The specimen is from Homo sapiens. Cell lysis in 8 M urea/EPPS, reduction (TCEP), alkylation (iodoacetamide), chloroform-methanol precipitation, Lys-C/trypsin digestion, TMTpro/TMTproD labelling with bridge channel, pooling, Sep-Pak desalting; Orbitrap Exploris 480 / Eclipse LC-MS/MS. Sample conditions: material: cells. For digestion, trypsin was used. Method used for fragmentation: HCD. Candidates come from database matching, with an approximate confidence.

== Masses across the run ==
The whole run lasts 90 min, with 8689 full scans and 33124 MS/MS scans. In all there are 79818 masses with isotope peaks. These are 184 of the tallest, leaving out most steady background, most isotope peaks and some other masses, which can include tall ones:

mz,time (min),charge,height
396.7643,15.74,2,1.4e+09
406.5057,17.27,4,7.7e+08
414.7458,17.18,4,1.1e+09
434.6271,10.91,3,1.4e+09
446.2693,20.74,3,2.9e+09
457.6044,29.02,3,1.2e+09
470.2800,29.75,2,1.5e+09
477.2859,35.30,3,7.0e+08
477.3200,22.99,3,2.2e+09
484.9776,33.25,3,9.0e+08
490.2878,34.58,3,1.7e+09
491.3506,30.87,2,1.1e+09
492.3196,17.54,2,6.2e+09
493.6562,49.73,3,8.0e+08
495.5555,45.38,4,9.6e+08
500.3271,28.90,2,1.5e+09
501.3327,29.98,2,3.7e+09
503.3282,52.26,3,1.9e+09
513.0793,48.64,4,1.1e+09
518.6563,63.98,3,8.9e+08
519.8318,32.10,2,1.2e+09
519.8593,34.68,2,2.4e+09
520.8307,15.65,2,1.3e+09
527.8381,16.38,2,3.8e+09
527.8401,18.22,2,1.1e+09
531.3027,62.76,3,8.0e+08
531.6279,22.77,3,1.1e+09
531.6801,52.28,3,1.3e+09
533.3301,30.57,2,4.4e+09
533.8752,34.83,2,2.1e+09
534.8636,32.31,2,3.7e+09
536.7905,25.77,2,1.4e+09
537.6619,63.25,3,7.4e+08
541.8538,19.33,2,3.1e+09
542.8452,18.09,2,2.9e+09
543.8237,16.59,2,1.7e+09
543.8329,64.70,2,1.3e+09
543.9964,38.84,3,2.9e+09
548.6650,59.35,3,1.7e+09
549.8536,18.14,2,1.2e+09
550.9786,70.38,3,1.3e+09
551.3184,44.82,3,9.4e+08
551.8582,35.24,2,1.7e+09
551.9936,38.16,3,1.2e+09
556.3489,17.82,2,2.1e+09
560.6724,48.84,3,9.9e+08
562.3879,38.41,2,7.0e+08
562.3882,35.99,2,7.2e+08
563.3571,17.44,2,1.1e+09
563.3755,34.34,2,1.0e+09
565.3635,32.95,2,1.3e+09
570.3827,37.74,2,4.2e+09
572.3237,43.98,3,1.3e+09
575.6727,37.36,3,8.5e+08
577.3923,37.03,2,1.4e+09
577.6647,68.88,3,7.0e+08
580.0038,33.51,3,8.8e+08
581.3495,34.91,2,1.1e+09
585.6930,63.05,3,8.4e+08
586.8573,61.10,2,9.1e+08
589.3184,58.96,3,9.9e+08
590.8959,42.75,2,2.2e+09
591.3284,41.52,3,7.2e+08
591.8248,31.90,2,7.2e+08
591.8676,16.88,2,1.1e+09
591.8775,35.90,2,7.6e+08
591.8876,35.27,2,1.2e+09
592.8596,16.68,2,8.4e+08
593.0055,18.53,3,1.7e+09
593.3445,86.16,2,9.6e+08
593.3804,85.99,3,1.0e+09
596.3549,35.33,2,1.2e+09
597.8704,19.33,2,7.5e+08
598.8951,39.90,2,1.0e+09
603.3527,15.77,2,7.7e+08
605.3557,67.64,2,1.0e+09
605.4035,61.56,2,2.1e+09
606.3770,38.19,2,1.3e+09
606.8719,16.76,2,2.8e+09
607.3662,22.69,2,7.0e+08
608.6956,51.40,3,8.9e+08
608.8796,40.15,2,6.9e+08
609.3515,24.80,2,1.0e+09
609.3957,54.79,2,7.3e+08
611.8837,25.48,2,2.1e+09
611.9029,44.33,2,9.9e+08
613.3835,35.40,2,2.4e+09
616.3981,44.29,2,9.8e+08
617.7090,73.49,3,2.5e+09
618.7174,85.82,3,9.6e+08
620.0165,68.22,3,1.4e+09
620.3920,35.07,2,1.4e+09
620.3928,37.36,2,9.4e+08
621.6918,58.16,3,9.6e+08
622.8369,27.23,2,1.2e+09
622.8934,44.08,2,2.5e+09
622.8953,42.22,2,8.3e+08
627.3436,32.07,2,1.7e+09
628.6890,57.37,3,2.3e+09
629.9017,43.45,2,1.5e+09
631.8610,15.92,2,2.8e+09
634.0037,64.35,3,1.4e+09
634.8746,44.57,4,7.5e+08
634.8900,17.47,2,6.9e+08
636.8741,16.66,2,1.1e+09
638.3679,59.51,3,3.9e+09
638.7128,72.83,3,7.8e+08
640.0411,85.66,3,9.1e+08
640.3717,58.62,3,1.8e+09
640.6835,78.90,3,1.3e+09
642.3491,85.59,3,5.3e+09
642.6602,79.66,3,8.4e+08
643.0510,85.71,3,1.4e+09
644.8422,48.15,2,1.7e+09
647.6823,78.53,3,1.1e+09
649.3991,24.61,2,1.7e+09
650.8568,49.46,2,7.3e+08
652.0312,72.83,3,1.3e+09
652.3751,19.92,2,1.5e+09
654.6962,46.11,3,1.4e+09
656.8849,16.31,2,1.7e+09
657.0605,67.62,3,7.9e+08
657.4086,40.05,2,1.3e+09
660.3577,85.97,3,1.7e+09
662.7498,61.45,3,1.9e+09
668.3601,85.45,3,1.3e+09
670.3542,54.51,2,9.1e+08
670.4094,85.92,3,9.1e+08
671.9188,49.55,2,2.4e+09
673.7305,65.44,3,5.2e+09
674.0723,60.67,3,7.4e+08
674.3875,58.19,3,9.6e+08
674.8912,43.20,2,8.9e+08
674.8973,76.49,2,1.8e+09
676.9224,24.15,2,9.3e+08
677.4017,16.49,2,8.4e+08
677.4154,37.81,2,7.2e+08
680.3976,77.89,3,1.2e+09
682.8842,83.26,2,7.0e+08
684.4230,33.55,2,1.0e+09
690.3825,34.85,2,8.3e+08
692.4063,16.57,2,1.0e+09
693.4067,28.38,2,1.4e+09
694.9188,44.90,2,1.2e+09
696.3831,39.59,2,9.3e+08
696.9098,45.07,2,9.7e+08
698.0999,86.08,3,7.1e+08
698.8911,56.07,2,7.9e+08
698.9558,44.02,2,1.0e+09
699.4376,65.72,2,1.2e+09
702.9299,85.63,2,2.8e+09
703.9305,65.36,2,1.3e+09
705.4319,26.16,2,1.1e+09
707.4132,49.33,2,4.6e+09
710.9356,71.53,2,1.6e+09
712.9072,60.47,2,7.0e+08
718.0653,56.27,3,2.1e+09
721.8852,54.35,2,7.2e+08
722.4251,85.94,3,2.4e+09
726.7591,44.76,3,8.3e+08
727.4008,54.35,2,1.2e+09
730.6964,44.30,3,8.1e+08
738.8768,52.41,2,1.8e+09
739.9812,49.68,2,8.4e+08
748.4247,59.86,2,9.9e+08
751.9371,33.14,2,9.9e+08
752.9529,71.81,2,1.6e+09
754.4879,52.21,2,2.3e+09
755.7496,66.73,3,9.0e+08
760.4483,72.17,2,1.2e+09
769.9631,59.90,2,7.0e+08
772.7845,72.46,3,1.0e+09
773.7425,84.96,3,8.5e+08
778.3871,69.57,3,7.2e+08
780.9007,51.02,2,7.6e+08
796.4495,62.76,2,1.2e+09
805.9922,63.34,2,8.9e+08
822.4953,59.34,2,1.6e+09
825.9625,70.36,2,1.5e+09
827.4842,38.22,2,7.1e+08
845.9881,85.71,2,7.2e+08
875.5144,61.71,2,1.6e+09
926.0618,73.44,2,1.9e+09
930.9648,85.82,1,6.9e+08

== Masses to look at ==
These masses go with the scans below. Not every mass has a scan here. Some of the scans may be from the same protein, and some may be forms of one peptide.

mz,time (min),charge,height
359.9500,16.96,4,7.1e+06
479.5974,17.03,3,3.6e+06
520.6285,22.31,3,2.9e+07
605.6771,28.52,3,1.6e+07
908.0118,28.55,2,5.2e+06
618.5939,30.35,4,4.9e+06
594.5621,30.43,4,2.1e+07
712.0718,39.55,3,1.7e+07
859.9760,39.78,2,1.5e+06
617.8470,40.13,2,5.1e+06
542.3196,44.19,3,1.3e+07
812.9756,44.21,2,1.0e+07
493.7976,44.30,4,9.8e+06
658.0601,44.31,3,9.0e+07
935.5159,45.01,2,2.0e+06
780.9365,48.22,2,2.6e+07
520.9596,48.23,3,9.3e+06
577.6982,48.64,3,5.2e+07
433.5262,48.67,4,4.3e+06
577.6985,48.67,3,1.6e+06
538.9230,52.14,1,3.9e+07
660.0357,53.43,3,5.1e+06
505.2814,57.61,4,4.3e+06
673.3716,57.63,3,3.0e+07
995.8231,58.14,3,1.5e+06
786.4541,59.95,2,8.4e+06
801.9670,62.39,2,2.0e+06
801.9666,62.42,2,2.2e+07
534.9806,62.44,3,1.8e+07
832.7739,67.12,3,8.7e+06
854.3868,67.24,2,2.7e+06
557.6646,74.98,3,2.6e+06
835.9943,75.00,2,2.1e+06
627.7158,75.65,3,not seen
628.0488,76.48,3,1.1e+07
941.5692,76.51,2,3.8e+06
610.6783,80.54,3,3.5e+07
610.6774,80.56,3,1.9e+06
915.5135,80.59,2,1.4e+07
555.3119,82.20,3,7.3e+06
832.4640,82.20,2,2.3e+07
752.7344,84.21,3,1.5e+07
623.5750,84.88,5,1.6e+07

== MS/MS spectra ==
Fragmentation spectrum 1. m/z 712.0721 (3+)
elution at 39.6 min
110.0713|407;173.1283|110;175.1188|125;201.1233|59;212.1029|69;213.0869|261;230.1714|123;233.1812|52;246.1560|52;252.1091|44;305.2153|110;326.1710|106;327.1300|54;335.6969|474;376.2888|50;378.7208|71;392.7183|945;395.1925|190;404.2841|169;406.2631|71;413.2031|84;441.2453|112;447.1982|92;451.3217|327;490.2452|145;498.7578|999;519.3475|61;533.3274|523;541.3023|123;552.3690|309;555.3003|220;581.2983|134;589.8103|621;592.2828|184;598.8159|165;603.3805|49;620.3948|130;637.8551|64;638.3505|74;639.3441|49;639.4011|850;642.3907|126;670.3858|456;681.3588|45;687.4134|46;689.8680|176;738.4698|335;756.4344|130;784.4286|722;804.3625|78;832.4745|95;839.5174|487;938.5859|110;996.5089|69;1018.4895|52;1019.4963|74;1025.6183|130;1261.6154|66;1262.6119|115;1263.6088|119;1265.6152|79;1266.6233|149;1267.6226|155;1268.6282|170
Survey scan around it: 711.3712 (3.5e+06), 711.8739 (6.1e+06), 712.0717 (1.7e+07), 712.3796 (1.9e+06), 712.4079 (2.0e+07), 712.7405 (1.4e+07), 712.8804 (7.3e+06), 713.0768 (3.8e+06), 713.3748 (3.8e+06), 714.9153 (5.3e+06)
First choice: [TMTpro]-VEHNPDLSVTVSTK[TMTpro] [99%]
Source protein: Probable helicase with zinc finger domain (HELZ, P42694)
Peak annotations: 110.0713 = imm. H, 173.1283 = internal LS-CO, 201.1233 = internal LS, 212.1029 = internal NP, 213.0869 = internal PD, 252.1091 = internal HN, 305.2153 = whole tag, 326.1710 = internal PDL, 327.1300 = internal NPD, 335.6969 = b3++, 376.2888 = a1, 392.7183 = b4++, 404.2841 = b1, 413.2031 = internal PDLS, 441.2453 = b5++, 451.3217 = y1, 490.2452 = b6-NH3++, 498.7578 = b6++, 533.3274 = b2, 552.3690 = y2, 555.3003 = b7++, 589.8103 = b8-H2O++, 598.8159 = b8++, 639.3441 = b9-H2O++, 639.4011 = y3, 642.3907 = a3, 670.3858 = b3, 689.8680 = b10-H2O++, 738.4698 = y4, 756.4344 = a4, 784.4286 = b4, 839.5174 = y5, 938.5859 = y6, 996.5089 = b6, 1025.6183 = y7

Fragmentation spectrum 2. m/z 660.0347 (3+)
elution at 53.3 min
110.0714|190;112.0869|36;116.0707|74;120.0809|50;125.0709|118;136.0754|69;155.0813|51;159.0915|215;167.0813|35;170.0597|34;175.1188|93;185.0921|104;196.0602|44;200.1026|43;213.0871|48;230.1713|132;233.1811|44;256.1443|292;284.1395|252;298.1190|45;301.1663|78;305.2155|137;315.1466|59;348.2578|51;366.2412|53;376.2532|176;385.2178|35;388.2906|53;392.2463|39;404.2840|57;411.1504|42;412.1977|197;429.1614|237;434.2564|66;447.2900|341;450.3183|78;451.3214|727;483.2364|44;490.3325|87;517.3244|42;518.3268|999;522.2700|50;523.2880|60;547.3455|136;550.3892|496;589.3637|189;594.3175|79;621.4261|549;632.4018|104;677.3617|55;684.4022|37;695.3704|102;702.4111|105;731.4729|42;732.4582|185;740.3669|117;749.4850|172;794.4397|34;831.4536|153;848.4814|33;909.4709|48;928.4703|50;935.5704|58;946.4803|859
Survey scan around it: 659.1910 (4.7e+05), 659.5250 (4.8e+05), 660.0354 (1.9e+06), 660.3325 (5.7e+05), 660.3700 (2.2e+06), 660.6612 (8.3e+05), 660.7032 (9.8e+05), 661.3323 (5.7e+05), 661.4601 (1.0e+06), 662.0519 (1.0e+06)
First choice: [TMTpro]-AAAPSEDPWQAVK[TMTpro] [99%]
Source protein: Histone-lysine N-methyltransferase, H3 lysine-36 specific (NSD1, Q96L73)
Peak annotations: 159.0915 = imm. W, 167.0813 = internal PS-H2O, 185.0921 = internal PS, 200.1026 = internal QA, 213.0871 = internal DP, 256.1443 = internal PW-CO, 284.1395 = internal PW, 305.2155 = whole tag, 315.1466 = internal WQ, 348.2578 = a1, 376.2532 = b1, 412.1977 = internal PWQ, 429.1614 = internal PSED, 447.2900 = b2, 451.3214 = y1, 483.2364 = internal PWQA, 490.3325 = a3, 518.3268 = b3, 550.3892 = y2, 621.4261 = y3, 684.4022 = b5-H2O, 702.4111 = b5, 731.4729 = y4-H2O, 732.4582 = y4-NH3, 749.4850 = y4, 831.4536 = b6, 928.4703 = b7-H2O, 935.5704 = y5, 946.4803 = b7

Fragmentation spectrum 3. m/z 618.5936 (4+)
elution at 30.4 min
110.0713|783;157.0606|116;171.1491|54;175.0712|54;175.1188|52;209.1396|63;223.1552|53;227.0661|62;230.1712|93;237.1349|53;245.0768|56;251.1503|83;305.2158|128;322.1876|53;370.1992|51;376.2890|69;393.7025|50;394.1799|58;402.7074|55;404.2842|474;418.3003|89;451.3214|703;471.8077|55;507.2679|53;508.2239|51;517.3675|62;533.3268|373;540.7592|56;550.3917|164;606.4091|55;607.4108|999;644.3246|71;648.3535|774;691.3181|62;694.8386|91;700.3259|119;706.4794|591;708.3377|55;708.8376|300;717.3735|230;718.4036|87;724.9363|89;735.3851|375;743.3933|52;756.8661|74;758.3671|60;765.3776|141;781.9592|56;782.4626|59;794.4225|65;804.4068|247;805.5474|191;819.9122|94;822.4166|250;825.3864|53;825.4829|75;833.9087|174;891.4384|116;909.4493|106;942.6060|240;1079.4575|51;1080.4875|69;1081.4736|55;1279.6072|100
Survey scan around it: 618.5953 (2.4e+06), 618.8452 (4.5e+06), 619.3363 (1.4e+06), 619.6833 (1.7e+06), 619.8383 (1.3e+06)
First choice: [TMTpro]-VEDSSSNGQAHIHVVGVK[TMTpro] [99%]
Source protein: AT-rich interactive domain-containing protein 2 (ARID2, Q68CP9)
Peak annotations: 110.0713 = imm. H, 157.0606 = internal SS-H2O, 175.0712 = internal SS, 209.1396 = internal HV-CO, 223.1552 = internal HI-CO, 227.0661 = internal ED-H2O, 237.1349 = internal HV, 245.0768 = internal ED, 251.1503 = internal HI, 305.2158 = whole tag, 322.1876 = internal AHI, 376.2890 = a1, 404.2842 = b1, 451.3214 = y1, 471.8077 = y6++, 533.3268 = b2, 550.3917 = y2, 607.4108 = y3, 648.3535 = b3, 700.3259 = b11-NH3++, 706.4794 = y4, 708.8376 = b11++, 717.3735 = b4-H2O, 724.9363 = y11++, 735.3851 = b4, 756.8661 = b12-NH3++, 765.3776 = b12++, 781.9592 = y12++, 782.4626 = y12++ M+1, 794.4225 = a5, 804.4068 = b5-H2O, 805.5474 = y5, 822.4166 = b5, 825.4829 = y13++, 833.9087 = b13++, 891.4384 = b6-H2O, 909.4493 = b6, 942.6060 = y6, 1279.6072 = b10

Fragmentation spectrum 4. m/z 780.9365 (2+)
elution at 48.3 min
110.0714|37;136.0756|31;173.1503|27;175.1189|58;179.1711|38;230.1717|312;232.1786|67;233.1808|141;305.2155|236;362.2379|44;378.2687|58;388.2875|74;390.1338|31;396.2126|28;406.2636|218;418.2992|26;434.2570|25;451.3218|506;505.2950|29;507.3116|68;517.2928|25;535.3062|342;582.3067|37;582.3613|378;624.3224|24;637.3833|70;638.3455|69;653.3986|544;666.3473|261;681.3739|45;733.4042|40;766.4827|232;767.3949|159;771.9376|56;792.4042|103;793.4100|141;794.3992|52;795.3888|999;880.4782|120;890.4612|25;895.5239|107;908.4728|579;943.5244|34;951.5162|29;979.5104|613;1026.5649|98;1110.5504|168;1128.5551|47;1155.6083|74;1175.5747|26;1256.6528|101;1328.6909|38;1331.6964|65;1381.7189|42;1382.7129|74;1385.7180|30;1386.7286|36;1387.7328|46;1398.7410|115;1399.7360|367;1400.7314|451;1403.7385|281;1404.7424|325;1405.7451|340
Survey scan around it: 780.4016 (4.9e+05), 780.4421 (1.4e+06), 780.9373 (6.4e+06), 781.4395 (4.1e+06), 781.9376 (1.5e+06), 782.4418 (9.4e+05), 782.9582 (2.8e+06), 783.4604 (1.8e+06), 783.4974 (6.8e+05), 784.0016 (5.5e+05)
First choice: [TMTpro]-TEMEIAMK[TMTpro] [99%]
Source protein: RUN and FYVE domain-containing protein 1 (RUFY1, Q96T51)
Peak annotations: 305.2155 = whole tag, 378.2687 = a1, 390.1338 = internal EME, 406.2636 = b1, 451.3218 = y1, 507.3116 = a2, 517.2928 = b2-H2O, 535.3062 = b2, 582.3613 = y2, 638.3455 = a3, 653.3986 = y3, 666.3473 = b3, 766.4827 = y4, 767.3949 = a4, 771.9376 = parent-H2O++, 795.3888 = b4, 880.4782 = a5, 890.4612 = b5-H2O, 895.5239 = y5, 908.4728 = b5, 951.5162 = a6, 979.5104 = b6, 1026.5649 = y6, 1110.5504 = b7, 1155.6083 = y7

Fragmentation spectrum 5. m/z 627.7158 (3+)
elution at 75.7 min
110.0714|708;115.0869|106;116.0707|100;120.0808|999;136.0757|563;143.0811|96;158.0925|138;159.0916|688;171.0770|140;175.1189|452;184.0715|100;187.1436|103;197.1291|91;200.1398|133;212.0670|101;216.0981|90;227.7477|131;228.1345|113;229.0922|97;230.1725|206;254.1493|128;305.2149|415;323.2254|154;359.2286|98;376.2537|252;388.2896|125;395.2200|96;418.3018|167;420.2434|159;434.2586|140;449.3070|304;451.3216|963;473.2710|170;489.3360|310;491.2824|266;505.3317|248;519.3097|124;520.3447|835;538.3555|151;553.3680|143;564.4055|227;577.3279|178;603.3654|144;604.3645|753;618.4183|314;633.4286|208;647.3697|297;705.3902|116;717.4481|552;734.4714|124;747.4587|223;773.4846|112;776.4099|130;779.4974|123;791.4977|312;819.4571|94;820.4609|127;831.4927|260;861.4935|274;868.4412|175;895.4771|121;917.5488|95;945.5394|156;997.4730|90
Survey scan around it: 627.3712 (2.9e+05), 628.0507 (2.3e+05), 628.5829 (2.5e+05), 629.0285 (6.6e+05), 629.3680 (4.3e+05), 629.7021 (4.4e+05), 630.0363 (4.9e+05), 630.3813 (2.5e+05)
First choice: [TMTpro]-ADLINNLGTITK[TMTpro] [85%]
Source protein: Putative heat shock protein HSP 90-alpha A4 (HSP90AA4P, Q58FG1)
Peak annotations: 305.2149 = whole tag, 376.2537 = b1, 451.3216 = y1, 473.2710 = b2-H2O, 491.2824 = b2, 604.3645 = b3, 717.4481 = b4, 831.4927 = b5, 945.5394 = b6

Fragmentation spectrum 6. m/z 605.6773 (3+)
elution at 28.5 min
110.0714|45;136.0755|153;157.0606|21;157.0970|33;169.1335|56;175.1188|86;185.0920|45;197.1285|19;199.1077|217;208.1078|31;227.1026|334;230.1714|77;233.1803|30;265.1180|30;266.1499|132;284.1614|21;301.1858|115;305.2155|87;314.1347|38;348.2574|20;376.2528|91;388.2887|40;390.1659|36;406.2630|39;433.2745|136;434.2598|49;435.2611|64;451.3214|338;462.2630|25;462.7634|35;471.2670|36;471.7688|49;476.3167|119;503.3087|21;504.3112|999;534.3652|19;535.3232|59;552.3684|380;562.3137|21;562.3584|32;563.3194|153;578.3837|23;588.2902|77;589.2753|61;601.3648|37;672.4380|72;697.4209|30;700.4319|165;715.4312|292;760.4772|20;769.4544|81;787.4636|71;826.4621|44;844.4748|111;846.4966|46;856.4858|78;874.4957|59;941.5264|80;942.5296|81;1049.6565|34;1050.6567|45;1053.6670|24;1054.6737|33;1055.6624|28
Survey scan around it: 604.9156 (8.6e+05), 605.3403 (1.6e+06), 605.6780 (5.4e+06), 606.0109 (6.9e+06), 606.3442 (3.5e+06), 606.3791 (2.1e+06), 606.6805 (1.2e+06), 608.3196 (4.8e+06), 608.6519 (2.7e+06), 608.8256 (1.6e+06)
First choice: [TMTpro]-AGAPVSSPEYTK[TMTpro] [99%]
Source protein: Ubiquitin-conjugating enzyme E2 K (UBE2K, P61086)
Peak annotations: 136.0755 = imm. Y, 157.0970 = internal SP-CO, 169.1335 = internal PV-CO, 185.0920 = internal SP, 197.1285 = internal PV, 199.1077 = internal PE-CO, 227.1026 = internal PE, 265.1180 = internal YT, 266.1499 = internal PVS-H2O, 284.1614 = internal PVS, 305.2155 = whole tag, 314.1347 = internal SPE, 348.2574 = a1, 376.2528 = b1, 390.1659 = internal PEY, 433.2745 = b2, 451.3214 = y1, 462.2630 = y5-H2O++, 471.2670 = y5++, 476.3167 = a3, 504.3112 = b3, 552.3684 = y2, 601.3648 = b4, 672.4380 = a5, 697.4209 = y3-H2O, 700.4319 = b5, 715.4312 = y3, 769.4544 = b6-H2O, 787.4636 = b6, 826.4621 = y4-H2O, 844.4748 = y4, 846.4966 = a7, 856.4858 = b7-H2O, 874.4957 = b7, 941.5264 = y5, 942.5296 = y5 M+1

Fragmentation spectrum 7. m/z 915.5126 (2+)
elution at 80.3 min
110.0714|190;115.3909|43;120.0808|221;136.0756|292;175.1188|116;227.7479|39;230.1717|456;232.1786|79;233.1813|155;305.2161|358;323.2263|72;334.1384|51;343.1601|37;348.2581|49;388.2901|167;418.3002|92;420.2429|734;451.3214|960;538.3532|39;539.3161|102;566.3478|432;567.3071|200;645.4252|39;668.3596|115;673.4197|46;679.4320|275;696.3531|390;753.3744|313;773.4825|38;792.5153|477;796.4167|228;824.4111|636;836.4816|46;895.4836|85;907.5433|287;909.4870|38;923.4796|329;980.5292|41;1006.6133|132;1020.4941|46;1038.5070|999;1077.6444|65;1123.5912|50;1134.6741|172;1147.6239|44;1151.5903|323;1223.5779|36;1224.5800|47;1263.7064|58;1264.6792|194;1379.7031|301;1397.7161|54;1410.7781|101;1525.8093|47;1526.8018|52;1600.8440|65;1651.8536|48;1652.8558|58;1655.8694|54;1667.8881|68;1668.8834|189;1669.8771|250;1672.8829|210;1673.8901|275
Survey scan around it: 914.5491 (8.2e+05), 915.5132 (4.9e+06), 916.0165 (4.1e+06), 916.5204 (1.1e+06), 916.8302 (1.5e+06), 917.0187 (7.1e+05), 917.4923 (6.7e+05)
First choice: [TMTpro]-DFEGAVDLLDK[TMTpro] [99%]
Source protein: Exocyst complex component 8 (EXOC8, Q8IYI6)
Peak annotations: 120.0808 = imm. F, 305.2161 = whole tag, 334.1384 = internal FEG, 343.1601 = internal GAVD, 420.2429 = b1, 451.3214 = y1, 539.3161 = a2, 566.3478 = y2, 567.3071 = b2, 668.3596 = a3, 679.4320 = y3, 696.3531 = b3, 753.3744 = b4, 792.5153 = y4, 796.4167 = a5, 824.4111 = b5, 895.4836 = a6, 907.5433 = y5, 923.4796 = b6, 1006.6133 = y6, 1020.4941 = b7-H2O, 1038.5070 = b7, 1077.6444 = y7, 1123.5912 = a8, 1134.6741 = y8, 1151.5903 = b8, 1263.7064 = y9, 1264.6792 = b9, 1379.7031 = b10, 1410.7781 = y10
Probably mixed in: [TMTpro]-IQVQSSEASFTLTAAAEEEK[TMTpro], charge 3, m/z 916.50; its peaks: 645.4252 = b3, 773.4825 = b4, 909.4870 = y5, 980.5292 = y6, 1147.6239 = b8, 1600.8440 = y12

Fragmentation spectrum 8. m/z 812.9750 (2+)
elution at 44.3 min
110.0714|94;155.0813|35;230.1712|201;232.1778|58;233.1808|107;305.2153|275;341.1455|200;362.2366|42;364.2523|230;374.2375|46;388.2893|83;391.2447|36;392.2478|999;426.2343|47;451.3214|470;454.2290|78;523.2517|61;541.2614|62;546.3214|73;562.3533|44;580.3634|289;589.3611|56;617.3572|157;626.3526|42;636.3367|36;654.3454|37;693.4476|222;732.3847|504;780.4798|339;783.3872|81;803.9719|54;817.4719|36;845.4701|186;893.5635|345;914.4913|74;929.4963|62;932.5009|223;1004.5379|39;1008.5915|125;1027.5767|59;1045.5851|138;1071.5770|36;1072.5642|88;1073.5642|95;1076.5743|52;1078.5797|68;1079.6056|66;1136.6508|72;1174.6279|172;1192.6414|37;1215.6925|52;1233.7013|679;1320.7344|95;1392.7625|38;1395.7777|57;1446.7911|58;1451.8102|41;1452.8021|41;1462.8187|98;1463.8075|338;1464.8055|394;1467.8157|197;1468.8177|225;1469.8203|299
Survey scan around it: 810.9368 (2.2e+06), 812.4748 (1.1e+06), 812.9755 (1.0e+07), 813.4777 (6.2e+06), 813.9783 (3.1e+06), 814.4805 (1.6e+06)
First choice: [TMTpro]-SPGADLSLEK[TMTpro] [99%]
Source protein: Peroxisomal acyl-coenzyme A oxidase 3 (ACOX3, O15254)
Peak annotations: 155.0813 = internal PG, 305.2153 = whole tag, 341.1455 = internal PGAD, 364.2523 = a1, 392.2478 = b1, 451.3214 = y1, 454.2290 = internal PGADL, 541.2614 = internal PGADLS, 546.3214 = b3, 562.3533 = y2-H2O, 580.3634 = y2, 589.3611 = a4, 617.3572 = b4, 693.4476 = y3, 732.3847 = b5, 780.4798 = y4, 803.9719 = parent-H2O++, 817.4719 = a6, 845.4701 = b6, 893.5635 = y5, 914.4913 = b7-H2O, 932.5009 = b7, 1008.5915 = y6, 1027.5767 = b8-H2O, 1045.5851 = b8, 1136.6508 = y8, 1174.6279 = b9, 1215.6925 = y9-H2O, 1233.7013 = y9

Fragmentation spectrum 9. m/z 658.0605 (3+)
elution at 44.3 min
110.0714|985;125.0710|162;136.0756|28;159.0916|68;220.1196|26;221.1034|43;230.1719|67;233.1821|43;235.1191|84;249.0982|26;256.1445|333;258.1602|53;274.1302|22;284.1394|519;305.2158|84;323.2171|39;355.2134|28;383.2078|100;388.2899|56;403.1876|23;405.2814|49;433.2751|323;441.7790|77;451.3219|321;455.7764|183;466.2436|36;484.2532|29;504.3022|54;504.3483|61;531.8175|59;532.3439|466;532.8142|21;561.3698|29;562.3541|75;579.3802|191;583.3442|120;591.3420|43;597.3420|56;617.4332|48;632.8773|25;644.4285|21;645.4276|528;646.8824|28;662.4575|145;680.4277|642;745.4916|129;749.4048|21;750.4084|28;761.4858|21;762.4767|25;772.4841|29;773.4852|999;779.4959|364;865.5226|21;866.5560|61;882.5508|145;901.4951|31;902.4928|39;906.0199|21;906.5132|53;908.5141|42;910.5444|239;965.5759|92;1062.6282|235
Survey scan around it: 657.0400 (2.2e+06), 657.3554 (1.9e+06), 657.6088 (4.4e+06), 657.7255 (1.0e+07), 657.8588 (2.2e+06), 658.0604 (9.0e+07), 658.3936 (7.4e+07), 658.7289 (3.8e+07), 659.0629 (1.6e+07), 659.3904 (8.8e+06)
First choice: [TMTpro]-QVLQHPWVTQK[TMTpro] [99%]
Source protein: Ribosomal protein S6 kinase alpha-1 (RPS6KA1, Q15418)
Peak annotations: 110.0714 = imm. H, 159.0916 = imm. W, 235.1191 = internal HP, 256.1445 = internal PW-CO, 284.1394 = internal PW, 305.2158 = whole tag, 383.2078 = internal PWV, 405.2814 = a1, 433.2751 = b1, 451.3219 = y1, 455.7764 = b5++, 484.2532 = internal PWVT, 504.3022 = b6++, 504.3483 = a2, 531.8175 = y6++, 532.3439 = b2, 561.3698 = y2-H2O, 562.3541 = y2-NH3, 579.3802 = y2, 591.3420 = y7-H2O++, 597.3420 = b7++, 617.4332 = a3, 645.4276 = b3, 646.8824 = b8++, 680.4277 = y3, 745.4916 = a4, 761.4858 = y4-H2O, 762.4767 = y4-NH3, 773.4852 = b4, 779.4959 = y4, 882.5508 = a5, 910.5444 = b5, 965.5759 = y5, 1062.6282 = y6

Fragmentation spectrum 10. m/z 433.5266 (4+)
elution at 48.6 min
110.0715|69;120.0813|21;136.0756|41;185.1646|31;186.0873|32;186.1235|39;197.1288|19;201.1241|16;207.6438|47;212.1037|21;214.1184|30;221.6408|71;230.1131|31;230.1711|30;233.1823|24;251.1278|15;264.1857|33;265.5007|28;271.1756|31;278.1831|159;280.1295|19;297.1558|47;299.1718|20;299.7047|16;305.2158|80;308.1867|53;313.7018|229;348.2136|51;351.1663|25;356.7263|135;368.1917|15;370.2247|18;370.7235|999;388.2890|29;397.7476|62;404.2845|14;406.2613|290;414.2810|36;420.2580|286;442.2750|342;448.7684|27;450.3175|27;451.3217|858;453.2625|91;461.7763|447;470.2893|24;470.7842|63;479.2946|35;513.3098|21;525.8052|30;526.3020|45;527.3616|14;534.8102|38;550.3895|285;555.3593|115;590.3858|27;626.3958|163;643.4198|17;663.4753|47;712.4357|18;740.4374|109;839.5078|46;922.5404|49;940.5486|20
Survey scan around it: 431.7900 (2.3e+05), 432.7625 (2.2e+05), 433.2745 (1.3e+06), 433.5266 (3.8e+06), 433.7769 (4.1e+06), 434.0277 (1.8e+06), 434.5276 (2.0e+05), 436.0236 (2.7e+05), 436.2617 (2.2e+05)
First choice: [TMTpro]-HLANVTQLVK[TMTpro] [99%]
Source protein: Zinc finger protein RFP (TRIM27, P14373)
Peak annotations: 110.0715 = imm. H, 186.0873 = internal AN, 186.1235 = internal NV-CO, 201.1241 = internal VT, 212.1037 = internal TQ-H2O, 214.1184 = internal NV, 221.6408 = b1++, 230.1131 = internal TQ, 278.1831 = b2++, 299.1718 = internal LAN, 305.2158 = whole tag, 313.7018 = b3++, 370.7235 = b4++, 414.2810 = a1, 420.2580 = b5++, 442.2750 = b1, 451.3217 = y1, 461.7763 = b6-H2O++, 470.7842 = b6++, 525.8052 = b7-H2O++, 526.3020 = b7-NH3++, 527.3616 = a2, 534.8102 = b7++, 550.3895 = y2, 555.3593 = b2, 626.3958 = b3, 663.4753 = y3, 740.4374 = b4, 839.5078 = b5, 922.5404 = b6-H2O, 940.5486 = b6

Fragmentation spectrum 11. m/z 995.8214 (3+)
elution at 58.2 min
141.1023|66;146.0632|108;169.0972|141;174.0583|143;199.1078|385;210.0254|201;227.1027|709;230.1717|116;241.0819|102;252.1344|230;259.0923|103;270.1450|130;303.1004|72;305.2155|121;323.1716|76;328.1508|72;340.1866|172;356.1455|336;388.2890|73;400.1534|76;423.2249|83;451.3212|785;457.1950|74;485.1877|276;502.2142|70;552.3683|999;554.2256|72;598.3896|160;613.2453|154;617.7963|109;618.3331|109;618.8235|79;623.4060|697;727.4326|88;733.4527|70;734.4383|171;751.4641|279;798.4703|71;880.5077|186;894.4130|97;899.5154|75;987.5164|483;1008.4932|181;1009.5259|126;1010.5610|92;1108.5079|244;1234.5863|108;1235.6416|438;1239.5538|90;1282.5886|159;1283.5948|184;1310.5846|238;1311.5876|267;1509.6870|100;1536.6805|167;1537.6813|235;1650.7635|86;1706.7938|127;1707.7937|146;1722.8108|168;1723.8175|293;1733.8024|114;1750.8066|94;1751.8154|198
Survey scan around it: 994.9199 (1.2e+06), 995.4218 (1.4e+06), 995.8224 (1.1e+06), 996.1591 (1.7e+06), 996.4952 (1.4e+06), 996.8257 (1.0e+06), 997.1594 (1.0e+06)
First choice: [Acetyl]-MEPATAPRPDMAPELTPEEEQATK[TMTpro] [99%]
Source protein: Tyrosine-protein phosphatase non-receptor type 9 (PTPN9, P43378)
Peak annotations: 141.1023 = internal PA-CO, 146.0632 = a1, 169.0972 = internal PA, 174.0583 = b1, 199.1078 = internal TP, 227.1027 = internal EP, 241.0819 = internal EE-H2O, 252.1344 = internal PAT-H2O, 259.0923 = internal EE, 270.1450 = internal PAT, 303.1004 = b2, 305.2155 = whole tag, 328.1508 = internal TPE, 340.1866 = internal PEL, 356.1455 = internal PEE, 400.1534 = b3, 451.3212 = y1, 457.1950 = internal TPEE, 485.1877 = internal PEEE, 552.3683 = y2, 554.2256 = b5-H2O, 613.2453 = internal PEEEQ, 618.3331 = y8++, 623.4060 = y3, 733.4527 = y4-H2O, 734.4383 = y4-NH3, 751.4641 = y4, 880.5077 = y5, 1108.5079 = b10, 1235.6416 = y8, 1239.5538 = b11, 1282.5886 = a12, 1283.5948 = a12 M+1, 1310.5846 = b12, 1311.5876 = b12 M+1, 1536.6805 = b14, 1537.6813 = b14 M+1, 1722.8108 = a16, 1723.8175 = a16 M+1, 1733.8024 = b16-NH3, 1750.8066 = b16

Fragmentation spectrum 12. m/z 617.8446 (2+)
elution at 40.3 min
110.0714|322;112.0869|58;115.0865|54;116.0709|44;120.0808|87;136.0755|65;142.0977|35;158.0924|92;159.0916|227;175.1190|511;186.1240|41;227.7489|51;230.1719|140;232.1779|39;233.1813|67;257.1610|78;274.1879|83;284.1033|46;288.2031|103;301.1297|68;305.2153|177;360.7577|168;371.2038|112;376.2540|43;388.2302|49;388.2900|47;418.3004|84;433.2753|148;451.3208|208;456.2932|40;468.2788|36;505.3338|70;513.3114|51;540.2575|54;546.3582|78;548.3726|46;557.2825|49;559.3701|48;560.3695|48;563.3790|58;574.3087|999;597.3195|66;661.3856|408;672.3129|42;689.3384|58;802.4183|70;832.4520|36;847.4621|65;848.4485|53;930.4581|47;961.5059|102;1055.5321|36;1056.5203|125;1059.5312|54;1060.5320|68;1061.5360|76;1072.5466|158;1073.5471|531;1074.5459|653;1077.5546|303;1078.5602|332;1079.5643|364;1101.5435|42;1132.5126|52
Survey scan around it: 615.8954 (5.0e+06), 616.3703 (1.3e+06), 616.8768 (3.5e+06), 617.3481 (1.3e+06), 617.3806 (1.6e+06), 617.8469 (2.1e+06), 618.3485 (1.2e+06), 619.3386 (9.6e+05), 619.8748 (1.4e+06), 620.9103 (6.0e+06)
First choice: [TMTpro]-QLDWNVR [90%]
Source protein: Ceramide synthase 5 (CERS5, Q8N5B7)
Peak annotations: 112.0869 = imm. R-NH3, 158.0924 = y1-NH3, 159.0916 = imm. W, 175.1190 = y1, 257.1610 = y2-NH3, 274.1879 = y2, 305.2153 = whole tag, 371.2038 = y3-NH3, 388.2302 = y3, 433.2753 = b1, 546.3582 = b2, 557.2825 = y4-NH3, 574.3087 = y4, 661.3856 = b3, 672.3129 = y5-NH3, 689.3384 = y5, 802.4183 = y6, 847.4621 = b4, 961.5059 = b5

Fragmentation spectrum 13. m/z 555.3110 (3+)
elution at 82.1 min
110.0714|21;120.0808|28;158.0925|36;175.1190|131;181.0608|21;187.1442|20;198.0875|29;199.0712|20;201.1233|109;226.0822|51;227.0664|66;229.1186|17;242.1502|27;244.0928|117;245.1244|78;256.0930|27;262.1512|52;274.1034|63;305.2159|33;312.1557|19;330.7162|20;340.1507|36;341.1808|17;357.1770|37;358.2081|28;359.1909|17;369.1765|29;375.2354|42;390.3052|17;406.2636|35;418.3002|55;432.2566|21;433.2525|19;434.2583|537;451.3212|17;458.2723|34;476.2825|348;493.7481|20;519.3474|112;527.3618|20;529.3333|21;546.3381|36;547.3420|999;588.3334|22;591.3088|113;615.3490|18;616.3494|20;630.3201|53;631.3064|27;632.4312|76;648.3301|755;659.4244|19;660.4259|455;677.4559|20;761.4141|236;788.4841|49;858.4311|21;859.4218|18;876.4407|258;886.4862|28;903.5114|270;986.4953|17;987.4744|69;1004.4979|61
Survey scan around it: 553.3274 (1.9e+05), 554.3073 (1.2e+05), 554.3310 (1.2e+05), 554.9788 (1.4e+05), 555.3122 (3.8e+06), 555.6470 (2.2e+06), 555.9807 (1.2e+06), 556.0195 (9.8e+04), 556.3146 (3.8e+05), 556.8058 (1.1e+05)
First choice: [TMTpro]-ELLQDIGDTLSR [99%]
Source protein: Zinc finger protein RFP (TRIM27, P14373)
Peak annotations: 158.0925 = y1-NH3, 175.1190 = y1, 201.1233 = internal LS, 229.1186 = internal DI, 242.1502 = internal LQ, 244.0928 = internal QD, 245.1244 = y2-NH3, 256.0930 = internal GDT-H2O, 262.1512 = y2, 274.1034 = internal GDT, 305.2159 = whole tag, 357.1770 = internal LQD, 358.2081 = y3-NH3, 375.2354 = y3, 406.2636 = a1, 434.2583 = b1, 458.2723 = y4-H2O, 476.2825 = y4, 493.7481 = y9-H2O++, 519.3474 = a2, 529.3333 = b2-H2O, 547.3420 = b2, 591.3088 = y5, 630.3201 = y6-H2O, 631.3064 = y6-NH3, 632.4312 = a3, 648.3301 = y6, 660.4259 = b3, 761.4141 = y7, 788.4841 = b4, 858.4311 = y8-H2O, 859.4218 = y8-NH3, 876.4407 = y8, 886.4862 = b5-NH3, 903.5114 = b5, 986.4953 = y9-H2O, 987.4744 = y9-NH3, 1004.4979 = y9

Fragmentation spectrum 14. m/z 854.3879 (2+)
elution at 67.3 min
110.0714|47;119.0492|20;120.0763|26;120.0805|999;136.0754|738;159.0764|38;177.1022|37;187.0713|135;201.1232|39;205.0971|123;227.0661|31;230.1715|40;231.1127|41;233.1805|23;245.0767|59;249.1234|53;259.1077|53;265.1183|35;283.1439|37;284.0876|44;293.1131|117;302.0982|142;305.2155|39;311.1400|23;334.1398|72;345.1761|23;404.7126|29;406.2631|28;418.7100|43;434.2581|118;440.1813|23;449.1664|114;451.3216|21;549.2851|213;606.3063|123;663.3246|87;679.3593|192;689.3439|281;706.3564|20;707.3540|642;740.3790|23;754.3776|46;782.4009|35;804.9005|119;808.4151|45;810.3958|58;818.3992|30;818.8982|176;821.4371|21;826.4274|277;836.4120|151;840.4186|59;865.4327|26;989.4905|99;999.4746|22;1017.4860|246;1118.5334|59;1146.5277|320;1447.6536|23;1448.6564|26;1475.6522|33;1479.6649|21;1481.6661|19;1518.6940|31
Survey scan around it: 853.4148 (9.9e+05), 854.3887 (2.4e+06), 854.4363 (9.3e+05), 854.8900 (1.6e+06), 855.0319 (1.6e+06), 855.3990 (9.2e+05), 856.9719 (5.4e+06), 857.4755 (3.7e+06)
First choice: no peptide assigned

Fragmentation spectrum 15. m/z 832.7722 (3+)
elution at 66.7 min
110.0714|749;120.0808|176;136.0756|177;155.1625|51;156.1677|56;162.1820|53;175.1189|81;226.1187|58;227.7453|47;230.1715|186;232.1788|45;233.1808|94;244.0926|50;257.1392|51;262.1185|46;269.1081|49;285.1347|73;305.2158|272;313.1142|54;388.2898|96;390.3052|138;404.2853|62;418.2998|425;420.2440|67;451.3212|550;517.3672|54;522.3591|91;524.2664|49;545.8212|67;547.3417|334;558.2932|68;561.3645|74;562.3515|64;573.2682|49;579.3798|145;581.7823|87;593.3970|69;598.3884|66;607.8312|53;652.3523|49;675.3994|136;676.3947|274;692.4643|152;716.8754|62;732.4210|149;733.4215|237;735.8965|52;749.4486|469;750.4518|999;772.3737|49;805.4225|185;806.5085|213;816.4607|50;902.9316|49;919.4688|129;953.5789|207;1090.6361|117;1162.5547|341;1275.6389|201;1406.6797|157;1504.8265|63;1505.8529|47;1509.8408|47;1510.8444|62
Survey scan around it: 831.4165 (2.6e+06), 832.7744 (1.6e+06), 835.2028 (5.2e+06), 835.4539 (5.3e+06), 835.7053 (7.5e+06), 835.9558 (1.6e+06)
First choice: [TMTpro]-IEEENQDLMHFNLQK[TMTpro] [99%]
Source protein: Glutamine and serine-rich protein 1 (QSER1, Q2KHR3)
Peak annotations: 110.0714 = imm. H, 120.0808 = imm. F, 244.0926 = internal EN, 257.1392 = internal HF-CO, 262.1185 = internal FN, 269.1081 = internal MH, 285.1347 = internal HF, 305.2158 = whole tag, 390.3052 = a1, 418.2998 = b1, 451.3212 = y1, 545.8212 = y6++, 547.3417 = b2, 562.3515 = y2-NH3, 579.3798 = y2, 692.4643 = y3, 772.3737 = b10++, 805.4225 = b4, 806.5085 = y4, 902.9316 = b12++, 919.4688 = b5, 953.5789 = y5, 1090.6361 = y6, 1162.5547 = b7, 1275.6389 = b8, 1406.6797 = b9

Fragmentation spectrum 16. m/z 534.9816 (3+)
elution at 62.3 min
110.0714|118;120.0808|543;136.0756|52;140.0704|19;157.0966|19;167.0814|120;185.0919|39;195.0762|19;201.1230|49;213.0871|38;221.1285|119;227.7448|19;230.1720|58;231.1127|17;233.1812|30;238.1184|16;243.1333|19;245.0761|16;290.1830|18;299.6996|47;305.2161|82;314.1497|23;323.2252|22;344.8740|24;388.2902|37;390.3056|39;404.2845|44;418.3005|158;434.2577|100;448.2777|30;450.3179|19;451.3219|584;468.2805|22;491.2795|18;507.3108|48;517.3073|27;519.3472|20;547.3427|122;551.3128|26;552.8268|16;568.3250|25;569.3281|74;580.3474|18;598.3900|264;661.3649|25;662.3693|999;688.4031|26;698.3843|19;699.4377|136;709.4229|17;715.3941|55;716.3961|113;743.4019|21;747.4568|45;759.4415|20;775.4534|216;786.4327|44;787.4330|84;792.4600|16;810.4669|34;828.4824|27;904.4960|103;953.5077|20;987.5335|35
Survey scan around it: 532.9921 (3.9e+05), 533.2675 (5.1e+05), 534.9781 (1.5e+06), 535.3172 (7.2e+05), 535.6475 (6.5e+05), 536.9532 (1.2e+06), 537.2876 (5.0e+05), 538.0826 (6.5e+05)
First choice: [TMTpro]-IEDIETFK[TMTpro] [99%]
Source protein: Glutamine and serine-rich protein 1 (QSER1, Q2KHR3)
Peak annotations: 120.0808 = imm. F, 243.1333 = internal IE, 245.0761 = internal ED, 299.6996 = y2++, 305.2161 = whole tag, 390.3056 = a1, 418.3005 = b1, 451.3219 = y1, 519.3472 = a2, 547.3427 = b2, 598.3900 = y2, 662.3693 = b3, 699.4377 = y3, 747.4568 = a4, 775.4534 = b4, 810.4669 = y4-H2O, 828.4824 = y4, 904.4960 = b5, 987.5335 = b6-H2O

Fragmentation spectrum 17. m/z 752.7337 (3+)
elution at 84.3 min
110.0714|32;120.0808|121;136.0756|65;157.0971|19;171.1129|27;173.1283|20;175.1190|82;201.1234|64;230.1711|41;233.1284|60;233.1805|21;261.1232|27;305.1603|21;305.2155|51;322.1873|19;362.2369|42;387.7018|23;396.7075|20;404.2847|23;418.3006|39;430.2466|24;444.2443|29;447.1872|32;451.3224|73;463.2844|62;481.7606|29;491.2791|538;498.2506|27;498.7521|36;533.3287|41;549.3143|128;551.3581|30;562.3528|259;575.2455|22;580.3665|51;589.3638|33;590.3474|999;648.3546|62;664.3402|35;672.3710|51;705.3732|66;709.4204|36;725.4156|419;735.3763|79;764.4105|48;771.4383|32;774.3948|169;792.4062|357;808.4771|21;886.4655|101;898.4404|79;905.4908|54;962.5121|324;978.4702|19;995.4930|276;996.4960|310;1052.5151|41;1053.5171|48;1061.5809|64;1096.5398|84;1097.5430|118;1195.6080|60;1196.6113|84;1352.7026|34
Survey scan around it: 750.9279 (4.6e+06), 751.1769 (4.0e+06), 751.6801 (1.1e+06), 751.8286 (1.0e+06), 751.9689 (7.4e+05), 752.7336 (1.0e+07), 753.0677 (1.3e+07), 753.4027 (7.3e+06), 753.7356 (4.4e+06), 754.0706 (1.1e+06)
First choice: [TMTpro]-LDDGSIGVVTPYADQVFR [99%]
Source protein: Probable helicase with zinc finger domain (HELZ, P42694)
Peak annotations: 120.0808 = imm. F, 136.0756 = imm. Y, 175.1190 = y1, 305.1603 = y2-NH3, 305.2155 = whole tag, 322.1873 = y2, 418.3006 = b1, 447.1872 = internal PYAD, 498.2506 = y8++, 533.3287 = b2, 549.3143 = y4, 575.2455 = internal PYADQ, 648.3546 = b3, 664.3402 = y5, 705.3732 = b4, 735.3763 = y6, 764.4105 = a5, 774.3948 = b5-H2O, 792.4062 = b5, 898.4404 = y7, 905.4908 = b6, 962.5121 = b7, 978.4702 = y8-NH3, 995.4930 = y8, 996.4960 = y8 M+1, 1061.5809 = b8, 1096.5398 = y9, 1195.6080 = y10, 1196.6113 = y10 M+1

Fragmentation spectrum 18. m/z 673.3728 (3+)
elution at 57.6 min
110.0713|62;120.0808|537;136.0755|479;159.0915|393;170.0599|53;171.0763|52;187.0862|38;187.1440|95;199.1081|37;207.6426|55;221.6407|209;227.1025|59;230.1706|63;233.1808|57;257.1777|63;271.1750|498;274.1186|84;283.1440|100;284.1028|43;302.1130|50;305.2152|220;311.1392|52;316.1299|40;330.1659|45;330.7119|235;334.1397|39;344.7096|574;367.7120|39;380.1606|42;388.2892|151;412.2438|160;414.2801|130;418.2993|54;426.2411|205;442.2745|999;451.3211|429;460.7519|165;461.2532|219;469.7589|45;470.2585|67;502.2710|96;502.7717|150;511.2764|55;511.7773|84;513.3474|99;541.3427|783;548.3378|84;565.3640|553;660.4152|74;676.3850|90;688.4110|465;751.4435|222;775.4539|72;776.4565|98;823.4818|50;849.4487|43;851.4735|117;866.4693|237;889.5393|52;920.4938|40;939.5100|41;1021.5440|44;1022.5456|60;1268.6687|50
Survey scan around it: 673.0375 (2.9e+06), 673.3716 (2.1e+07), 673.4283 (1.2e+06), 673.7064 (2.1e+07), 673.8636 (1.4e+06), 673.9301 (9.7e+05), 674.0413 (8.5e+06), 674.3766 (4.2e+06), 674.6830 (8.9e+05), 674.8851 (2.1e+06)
First choice: [TMTpro]-HVFYSTIDWNK[TMTpro] [99%]
Source protein: Ribosomal protein S6 kinase alpha-1 (RPS6KA1, Q15418)
Peak annotations: 110.0713 = imm. H, 120.0808 = imm. F, 136.0755 = imm. Y, 159.0915 = imm. W, 221.6407 = b1++, 271.1750 = b2++, 274.1186 = internal DW-CO, 283.1440 = internal FY-CO, 302.1130 = internal DW, 305.2152 = whole tag, 311.1392 = internal FY, 330.1659 = internal TID, 344.7096 = b3++, 367.7120 = y3-NH3++, 414.2801 = a1, 426.2411 = b4++, 442.2745 = b1, 451.3211 = y1, 460.7519 = b5-H2O++, 469.7589 = b5++, 511.2764 = b6-H2O++, 513.3474 = a2, 541.3427 = b2, 548.3378 = y2-NH3, 565.3640 = y2, 660.4152 = a3, 688.4110 = b3, 751.4435 = y3, 823.4818 = a4, 849.4487 = y4-NH3, 851.4735 = b4, 866.4693 = y4, 920.4938 = b5-H2O, 1021.5440 = b6-H2O

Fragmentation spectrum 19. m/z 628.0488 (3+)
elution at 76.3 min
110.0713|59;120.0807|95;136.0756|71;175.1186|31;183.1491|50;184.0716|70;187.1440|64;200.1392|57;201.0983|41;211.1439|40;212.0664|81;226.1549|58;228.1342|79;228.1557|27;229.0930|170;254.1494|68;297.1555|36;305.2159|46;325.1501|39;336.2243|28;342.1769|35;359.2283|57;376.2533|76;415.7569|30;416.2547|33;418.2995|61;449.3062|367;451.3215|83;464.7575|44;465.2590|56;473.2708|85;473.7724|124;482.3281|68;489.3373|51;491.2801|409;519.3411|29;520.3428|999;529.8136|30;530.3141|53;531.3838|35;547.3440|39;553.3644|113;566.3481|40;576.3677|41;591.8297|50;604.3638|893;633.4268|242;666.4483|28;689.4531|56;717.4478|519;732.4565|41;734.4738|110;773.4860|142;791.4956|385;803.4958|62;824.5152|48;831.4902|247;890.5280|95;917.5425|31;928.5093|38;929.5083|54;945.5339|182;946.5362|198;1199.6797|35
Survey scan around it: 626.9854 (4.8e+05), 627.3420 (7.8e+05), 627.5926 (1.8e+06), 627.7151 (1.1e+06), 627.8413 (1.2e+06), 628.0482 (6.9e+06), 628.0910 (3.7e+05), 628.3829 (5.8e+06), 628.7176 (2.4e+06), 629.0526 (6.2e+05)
First choice: [TMTpro]-ADLINNLGTITK[TMTpro] via the M+1 peak [99%]
Source protein: Putative heat shock protein HSP 90-alpha A4 (HSP90AA4P, Q58FG1)
Peak annotations: 305.2159 = whole tag, 342.1769 = internal INN, 376.2533 = b1, 451.3215 = y1, 473.2708 = b2-H2O, 491.2801 = b2, 576.3677 = a3, 604.3638 = b3, 689.4531 = a4, 717.4478 = b4, 803.4958 = a5, 831.4902 = b5, 917.5425 = a6, 928.5093 = b6-NH3, 929.5083 = b6-NH3 M+1, 945.5339 = b6, 946.5362 = b6 M+1

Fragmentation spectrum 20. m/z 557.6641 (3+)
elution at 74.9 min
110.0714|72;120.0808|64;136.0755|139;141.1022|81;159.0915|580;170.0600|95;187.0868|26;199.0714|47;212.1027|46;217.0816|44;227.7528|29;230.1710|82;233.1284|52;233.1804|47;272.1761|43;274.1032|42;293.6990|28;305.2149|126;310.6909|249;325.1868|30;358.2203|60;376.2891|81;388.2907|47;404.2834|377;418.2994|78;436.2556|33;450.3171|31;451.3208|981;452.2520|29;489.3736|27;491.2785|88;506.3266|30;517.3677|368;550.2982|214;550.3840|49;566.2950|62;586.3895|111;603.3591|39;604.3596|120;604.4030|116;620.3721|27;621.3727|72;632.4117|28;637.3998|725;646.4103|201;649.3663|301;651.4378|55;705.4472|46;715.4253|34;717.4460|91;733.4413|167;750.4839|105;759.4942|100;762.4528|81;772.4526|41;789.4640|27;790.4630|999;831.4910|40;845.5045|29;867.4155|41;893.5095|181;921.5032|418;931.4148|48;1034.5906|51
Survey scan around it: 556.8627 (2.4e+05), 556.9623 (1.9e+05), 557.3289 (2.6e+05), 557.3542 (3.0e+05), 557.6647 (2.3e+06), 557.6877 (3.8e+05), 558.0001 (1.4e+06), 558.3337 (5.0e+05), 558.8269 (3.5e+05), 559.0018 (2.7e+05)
First choice: [TMTpro]-VISEGMLWK[TMTpro] [99%]
Source protein: F-box/WD repeat-containing protein 11 (FBXW11, Q9UKB1)
Peak annotations: 159.0915 = imm. W, 199.0714 = internal SE-H2O, 217.0816 = internal SE, 274.1032 = internal SEG, 305.2149 = whole tag, 310.6909 = y2-NH3++, 376.2891 = a1, 404.2834 = b1, 451.3208 = y1, 489.3736 = a2, 517.3677 = b2, 586.3895 = b3-H2O, 604.4030 = b3, 620.3721 = y2-NH3, 637.3998 = y2, 705.4472 = a4, 715.4253 = b4-H2O, 733.4413 = b4, 750.4839 = y3, 772.4526 = b5-H2O, 790.4630 = b5, 893.5095 = a6, 921.5032 = b6, 1034.5906 = b7

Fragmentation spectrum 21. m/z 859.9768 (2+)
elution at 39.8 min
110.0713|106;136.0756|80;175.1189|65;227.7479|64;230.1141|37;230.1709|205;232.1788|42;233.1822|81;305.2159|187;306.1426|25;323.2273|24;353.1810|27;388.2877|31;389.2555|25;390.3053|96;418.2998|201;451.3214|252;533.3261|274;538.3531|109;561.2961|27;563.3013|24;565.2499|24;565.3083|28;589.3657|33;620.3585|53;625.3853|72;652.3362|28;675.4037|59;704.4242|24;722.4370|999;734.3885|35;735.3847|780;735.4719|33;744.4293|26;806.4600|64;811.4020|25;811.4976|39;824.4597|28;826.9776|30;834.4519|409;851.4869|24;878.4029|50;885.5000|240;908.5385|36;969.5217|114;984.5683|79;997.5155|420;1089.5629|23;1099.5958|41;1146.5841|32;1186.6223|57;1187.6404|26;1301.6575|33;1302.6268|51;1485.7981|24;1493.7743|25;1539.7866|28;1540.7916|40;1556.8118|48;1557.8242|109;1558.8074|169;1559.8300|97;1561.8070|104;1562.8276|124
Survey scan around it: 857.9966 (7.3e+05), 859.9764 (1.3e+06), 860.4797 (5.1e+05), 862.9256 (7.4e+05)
First choice: [TMTpro]-LDSDVYPSSK[TMTpro] [99%]
Source protein: Glutamine and serine-rich protein 1 (QSER1, Q2KHR3)
Peak annotations: 136.0756 = imm. Y, 305.2159 = whole tag, 390.3053 = a1, 418.2998 = b1, 451.3214 = y1, 533.3261 = b2, 538.3531 = y2, 620.3585 = b3, 625.3853 = y3, 704.4242 = y4-H2O, 722.4370 = y4, 735.3847 = b4, 806.4600 = a5, 834.4519 = b5, 885.5000 = y5, 969.5217 = a6, 984.5683 = y6, 997.5155 = b6, 1099.5958 = y7, 1186.6223 = y8, 1301.6575 = y9

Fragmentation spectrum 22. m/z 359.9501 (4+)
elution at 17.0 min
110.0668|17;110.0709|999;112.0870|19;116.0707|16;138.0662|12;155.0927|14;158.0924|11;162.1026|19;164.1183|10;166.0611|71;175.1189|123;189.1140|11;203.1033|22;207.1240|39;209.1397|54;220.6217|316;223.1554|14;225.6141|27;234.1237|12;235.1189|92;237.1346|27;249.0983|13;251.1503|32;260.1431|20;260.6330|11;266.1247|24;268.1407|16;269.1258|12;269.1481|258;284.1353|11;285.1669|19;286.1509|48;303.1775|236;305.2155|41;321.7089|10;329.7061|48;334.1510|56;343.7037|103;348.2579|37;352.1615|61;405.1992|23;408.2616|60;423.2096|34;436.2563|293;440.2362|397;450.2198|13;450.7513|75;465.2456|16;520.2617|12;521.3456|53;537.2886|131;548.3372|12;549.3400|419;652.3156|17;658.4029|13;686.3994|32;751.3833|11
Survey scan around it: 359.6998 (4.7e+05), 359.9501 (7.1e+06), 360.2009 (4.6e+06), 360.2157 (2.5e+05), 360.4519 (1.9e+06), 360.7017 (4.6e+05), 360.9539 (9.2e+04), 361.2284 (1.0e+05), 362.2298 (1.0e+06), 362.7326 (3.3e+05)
First choice: [TMTpro]-MLHVDPHQR [99%]
Source protein: Ribosomal protein S6 kinase alpha-1 (RPS6KA1, Q15418) (or a close relative)
Peak annotations: 110.0709 = imm. H, 112.0870 = imm. R-NH3, 158.0924 = y1-NH3, 175.1189 = y1, 207.1240 = internal PH-CO, 209.1397 = internal HV-CO, 220.6217 = y3++, 223.1554 = internal LH-CO, 235.1189 = internal PH, 237.1346 = internal HV, 251.1503 = internal LH, 260.6330 = y4-NH3++, 266.1247 = internal HQ, 269.1481 = y4++, 285.1669 = y2-H2O, 286.1509 = y2-NH3, 303.1775 = y2, 305.2155 = whole tag, 343.7037 = b3++, 352.1615 = internal HVD, 408.2616 = a1, 423.2096 = y3-NH3, 436.2563 = b1, 440.2362 = y3, 450.7513 = b5++, 465.2456 = internal LHVD, 520.2617 = y4-NH3, 521.3456 = a2, 537.2886 = y4, 549.3400 = b2, 652.3156 = y5, 658.4029 = a3, 686.3994 = b3, 751.3833 = y6

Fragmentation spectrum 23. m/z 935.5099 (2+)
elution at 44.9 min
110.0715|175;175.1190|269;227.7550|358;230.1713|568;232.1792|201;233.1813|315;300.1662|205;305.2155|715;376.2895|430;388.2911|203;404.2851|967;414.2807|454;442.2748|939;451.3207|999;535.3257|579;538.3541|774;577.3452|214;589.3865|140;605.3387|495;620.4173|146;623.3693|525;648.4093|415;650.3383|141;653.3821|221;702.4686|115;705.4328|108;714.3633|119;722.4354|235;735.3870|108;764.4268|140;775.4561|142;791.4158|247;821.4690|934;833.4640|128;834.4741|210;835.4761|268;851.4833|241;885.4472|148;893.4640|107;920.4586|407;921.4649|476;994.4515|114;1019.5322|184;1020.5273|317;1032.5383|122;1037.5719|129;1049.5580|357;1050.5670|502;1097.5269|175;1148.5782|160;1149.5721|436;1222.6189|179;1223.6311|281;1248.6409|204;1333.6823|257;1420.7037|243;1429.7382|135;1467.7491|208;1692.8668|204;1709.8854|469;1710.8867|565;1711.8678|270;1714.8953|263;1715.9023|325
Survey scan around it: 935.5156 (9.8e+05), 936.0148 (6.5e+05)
First choice: [TMTpro]-HYWEVEVGDK[TMTpro] [90%]
Source protein: Zinc finger protein RFP (TRIM27, P14373) (or a close relative)
Peak annotations: 110.0715 = imm. H, 305.2155 = whole tag, 414.2807 = a1, 442.2748 = b1, 451.3207 = y1, 577.3452 = a2, 605.3387 = b2, 623.3693 = y3, 722.4354 = y4, 791.4158 = b3, 833.4640 = y5-H2O, 851.4833 = y5, 920.4586 = b4, 921.4649 = b4 M+1, 1019.5322 = b5, 1148.5782 = b6, 1248.6409 = y8-NH3
Probably mixed in: [TMTpro]-VMLGETNPADSK[TMTpro], charge 2, m/z 935.52; its peaks: 535.3257 = b2, 538.3541 = y2, 648.4093 = b3, 653.3821 = y3, 705.4328 = b4, 821.4690 = y5, 834.4741 = b5, 1049.5580 = b7, 1222.6189 = y9

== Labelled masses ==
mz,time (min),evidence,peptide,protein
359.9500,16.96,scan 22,[TMTpro]-MLHVDPHQR,RPS6KA1 (or a close relative)
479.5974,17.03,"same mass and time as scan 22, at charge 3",[TMTpro]-MLHVDPHQR,RPS6KA1 (or a close relative)
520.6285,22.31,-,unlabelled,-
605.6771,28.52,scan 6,[TMTpro]-AGAPVSSPEYTK[TMTpro],UBE2K
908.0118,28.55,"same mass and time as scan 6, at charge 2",[TMTpro]-AGAPVSSPEYTK[TMTpro],UBE2K
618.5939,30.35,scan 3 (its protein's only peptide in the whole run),[TMTpro]-VEDSSSNGQAHIHVVGVK[TMTpro],ARID2 (rests on one peptide)
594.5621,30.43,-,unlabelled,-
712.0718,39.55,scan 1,[TMTpro]-VEHNPDLSVTVSTK[TMTpro],HELZ
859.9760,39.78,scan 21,[TMTpro]-LDSDVYPSSK[TMTpro],QSER1
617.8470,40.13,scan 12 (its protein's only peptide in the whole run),[TMTpro]-QLDWNVR,CERS5 (rests on one peptide)
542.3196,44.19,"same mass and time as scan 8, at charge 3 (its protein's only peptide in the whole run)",[TMTpro]-SPGADLSLEK[TMTpro],ACOX3 (rests on one peptide)
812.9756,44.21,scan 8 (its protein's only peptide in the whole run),[TMTpro]-SPGADLSLEK[TMTpro],ACOX3 (rests on one peptide)
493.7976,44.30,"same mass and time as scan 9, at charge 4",[TMTpro]-QVLQHPWVTQK[TMTpro],RPS6KA1
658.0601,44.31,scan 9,[TMTpro]-QVLQHPWVTQK[TMTpro],RPS6KA1
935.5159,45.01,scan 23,[TMTpro]-HYWEVEVGDK[TMTpro],TRIM27 (or a close relative)
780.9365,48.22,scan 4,[TMTpro]-TEMEIAMK[TMTpro],RUFY1
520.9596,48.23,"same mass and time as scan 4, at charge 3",[TMTpro]-TEMEIAMK[TMTpro],RUFY1
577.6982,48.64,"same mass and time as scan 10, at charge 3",[TMTpro]-HLANVTQLVK[TMTpro],TRIM27
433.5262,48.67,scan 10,[TMTpro]-HLANVTQLVK[TMTpro],TRIM27
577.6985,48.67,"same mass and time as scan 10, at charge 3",[TMTpro]-HLANVTQLVK[TMTpro],TRIM27
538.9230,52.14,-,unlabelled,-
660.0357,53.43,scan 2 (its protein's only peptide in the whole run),[TMTpro]-AAAPSEDPWQAVK[TMTpro],NSD1 (rests on one peptide)
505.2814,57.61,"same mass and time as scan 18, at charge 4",[TMTpro]-HVFYSTIDWNK[TMTpro],RPS6KA1
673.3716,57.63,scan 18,[TMTpro]-HVFYSTIDWNK[TMTpro],RPS6KA1
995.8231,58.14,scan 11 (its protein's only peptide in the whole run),[Acetyl]-MEPATAPRPDMAPELTPEEEQATK[TMTpro],PTPN9 (rests on one peptide)
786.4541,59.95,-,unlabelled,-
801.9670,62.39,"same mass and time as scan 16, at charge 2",[TMTpro]-IEDIETFK[TMTpro],QSER1
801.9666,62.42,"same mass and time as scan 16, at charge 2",[TMTpro]-IEDIETFK[TMTpro],QSER1
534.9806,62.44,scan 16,[TMTpro]-IEDIETFK[TMTpro],QSER1
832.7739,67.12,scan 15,[TMTpro]-IEEENQDLMHFNLQK[TMTpro],QSER1
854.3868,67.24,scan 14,unlabelled,-
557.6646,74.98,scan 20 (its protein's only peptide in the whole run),[TMTpro]-VISEGMLWK[TMTpro],FBXW11 (rests on one peptide)
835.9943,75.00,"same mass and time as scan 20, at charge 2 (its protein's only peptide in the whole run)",[TMTpro]-VISEGMLWK[TMTpro],FBXW11 (rests on one peptide)
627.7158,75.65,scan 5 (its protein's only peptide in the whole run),[TMTpro]-ADLINNLGTITK[TMTpro],HSP90AA4P (rests on one peptide)
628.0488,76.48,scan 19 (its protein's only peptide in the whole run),[TMTpro]-ADLINNLGTITK[TMTpro] via the M+1 peak,HSP90AA4P (rests on one peptide)
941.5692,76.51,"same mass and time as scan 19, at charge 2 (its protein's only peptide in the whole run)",[TMTpro]-ADLINNLGTITK[TMTpro] via the M+1 peak,HSP90AA4P (rests on one peptide)
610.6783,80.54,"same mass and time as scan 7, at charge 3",[TMTpro]-DFEGAVDLLDK[TMTpro],EXOC8
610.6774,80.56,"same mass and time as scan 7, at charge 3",[TMTpro]-DFEGAVDLLDK[TMTpro],EXOC8
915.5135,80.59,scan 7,[TMTpro]-DFEGAVDLLDK[TMTpro],EXOC8
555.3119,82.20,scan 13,[TMTpro]-ELLQDIGDTLSR,TRIM27
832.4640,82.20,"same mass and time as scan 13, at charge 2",[TMTpro]-ELLQDIGDTLSR,TRIM27
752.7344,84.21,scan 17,[TMTpro]-LDDGSIGVVTPYADQVFR,HELZ
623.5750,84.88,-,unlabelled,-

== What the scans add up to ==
- Scans 1 and 17: 2 peptides of Probable helicase with zinc finger domain (HELZ, P42694). These scans cover residues 262-275 and 945-962 of its 1942 residues.
- Scans 9, 18 and 22: 3 peptides of Ribosomal protein S6 kinase alpha-1 (RPS6KA1, Q15418). These scans cover residues 318-328, 655-663 and 668-678 of its 735 residues. 1 of the peptides could also come from a close relative.
- Scans 10, 13 and 23: 3 peptides of Zinc finger protein RFP (TRIM27, P14373). These scans cover residues 70-79, 246-257 and 371-380 of its 513 residues. 1 of the peptides could also come from a close relative.
- Scans 15, 16 and 21: 3 peptides of Glutamine and serine-rich protein 1 (QSER1, Q2KHR3). These scans cover residues 550-559, 1059-1073 and 1364-1371 of its 1735 residues.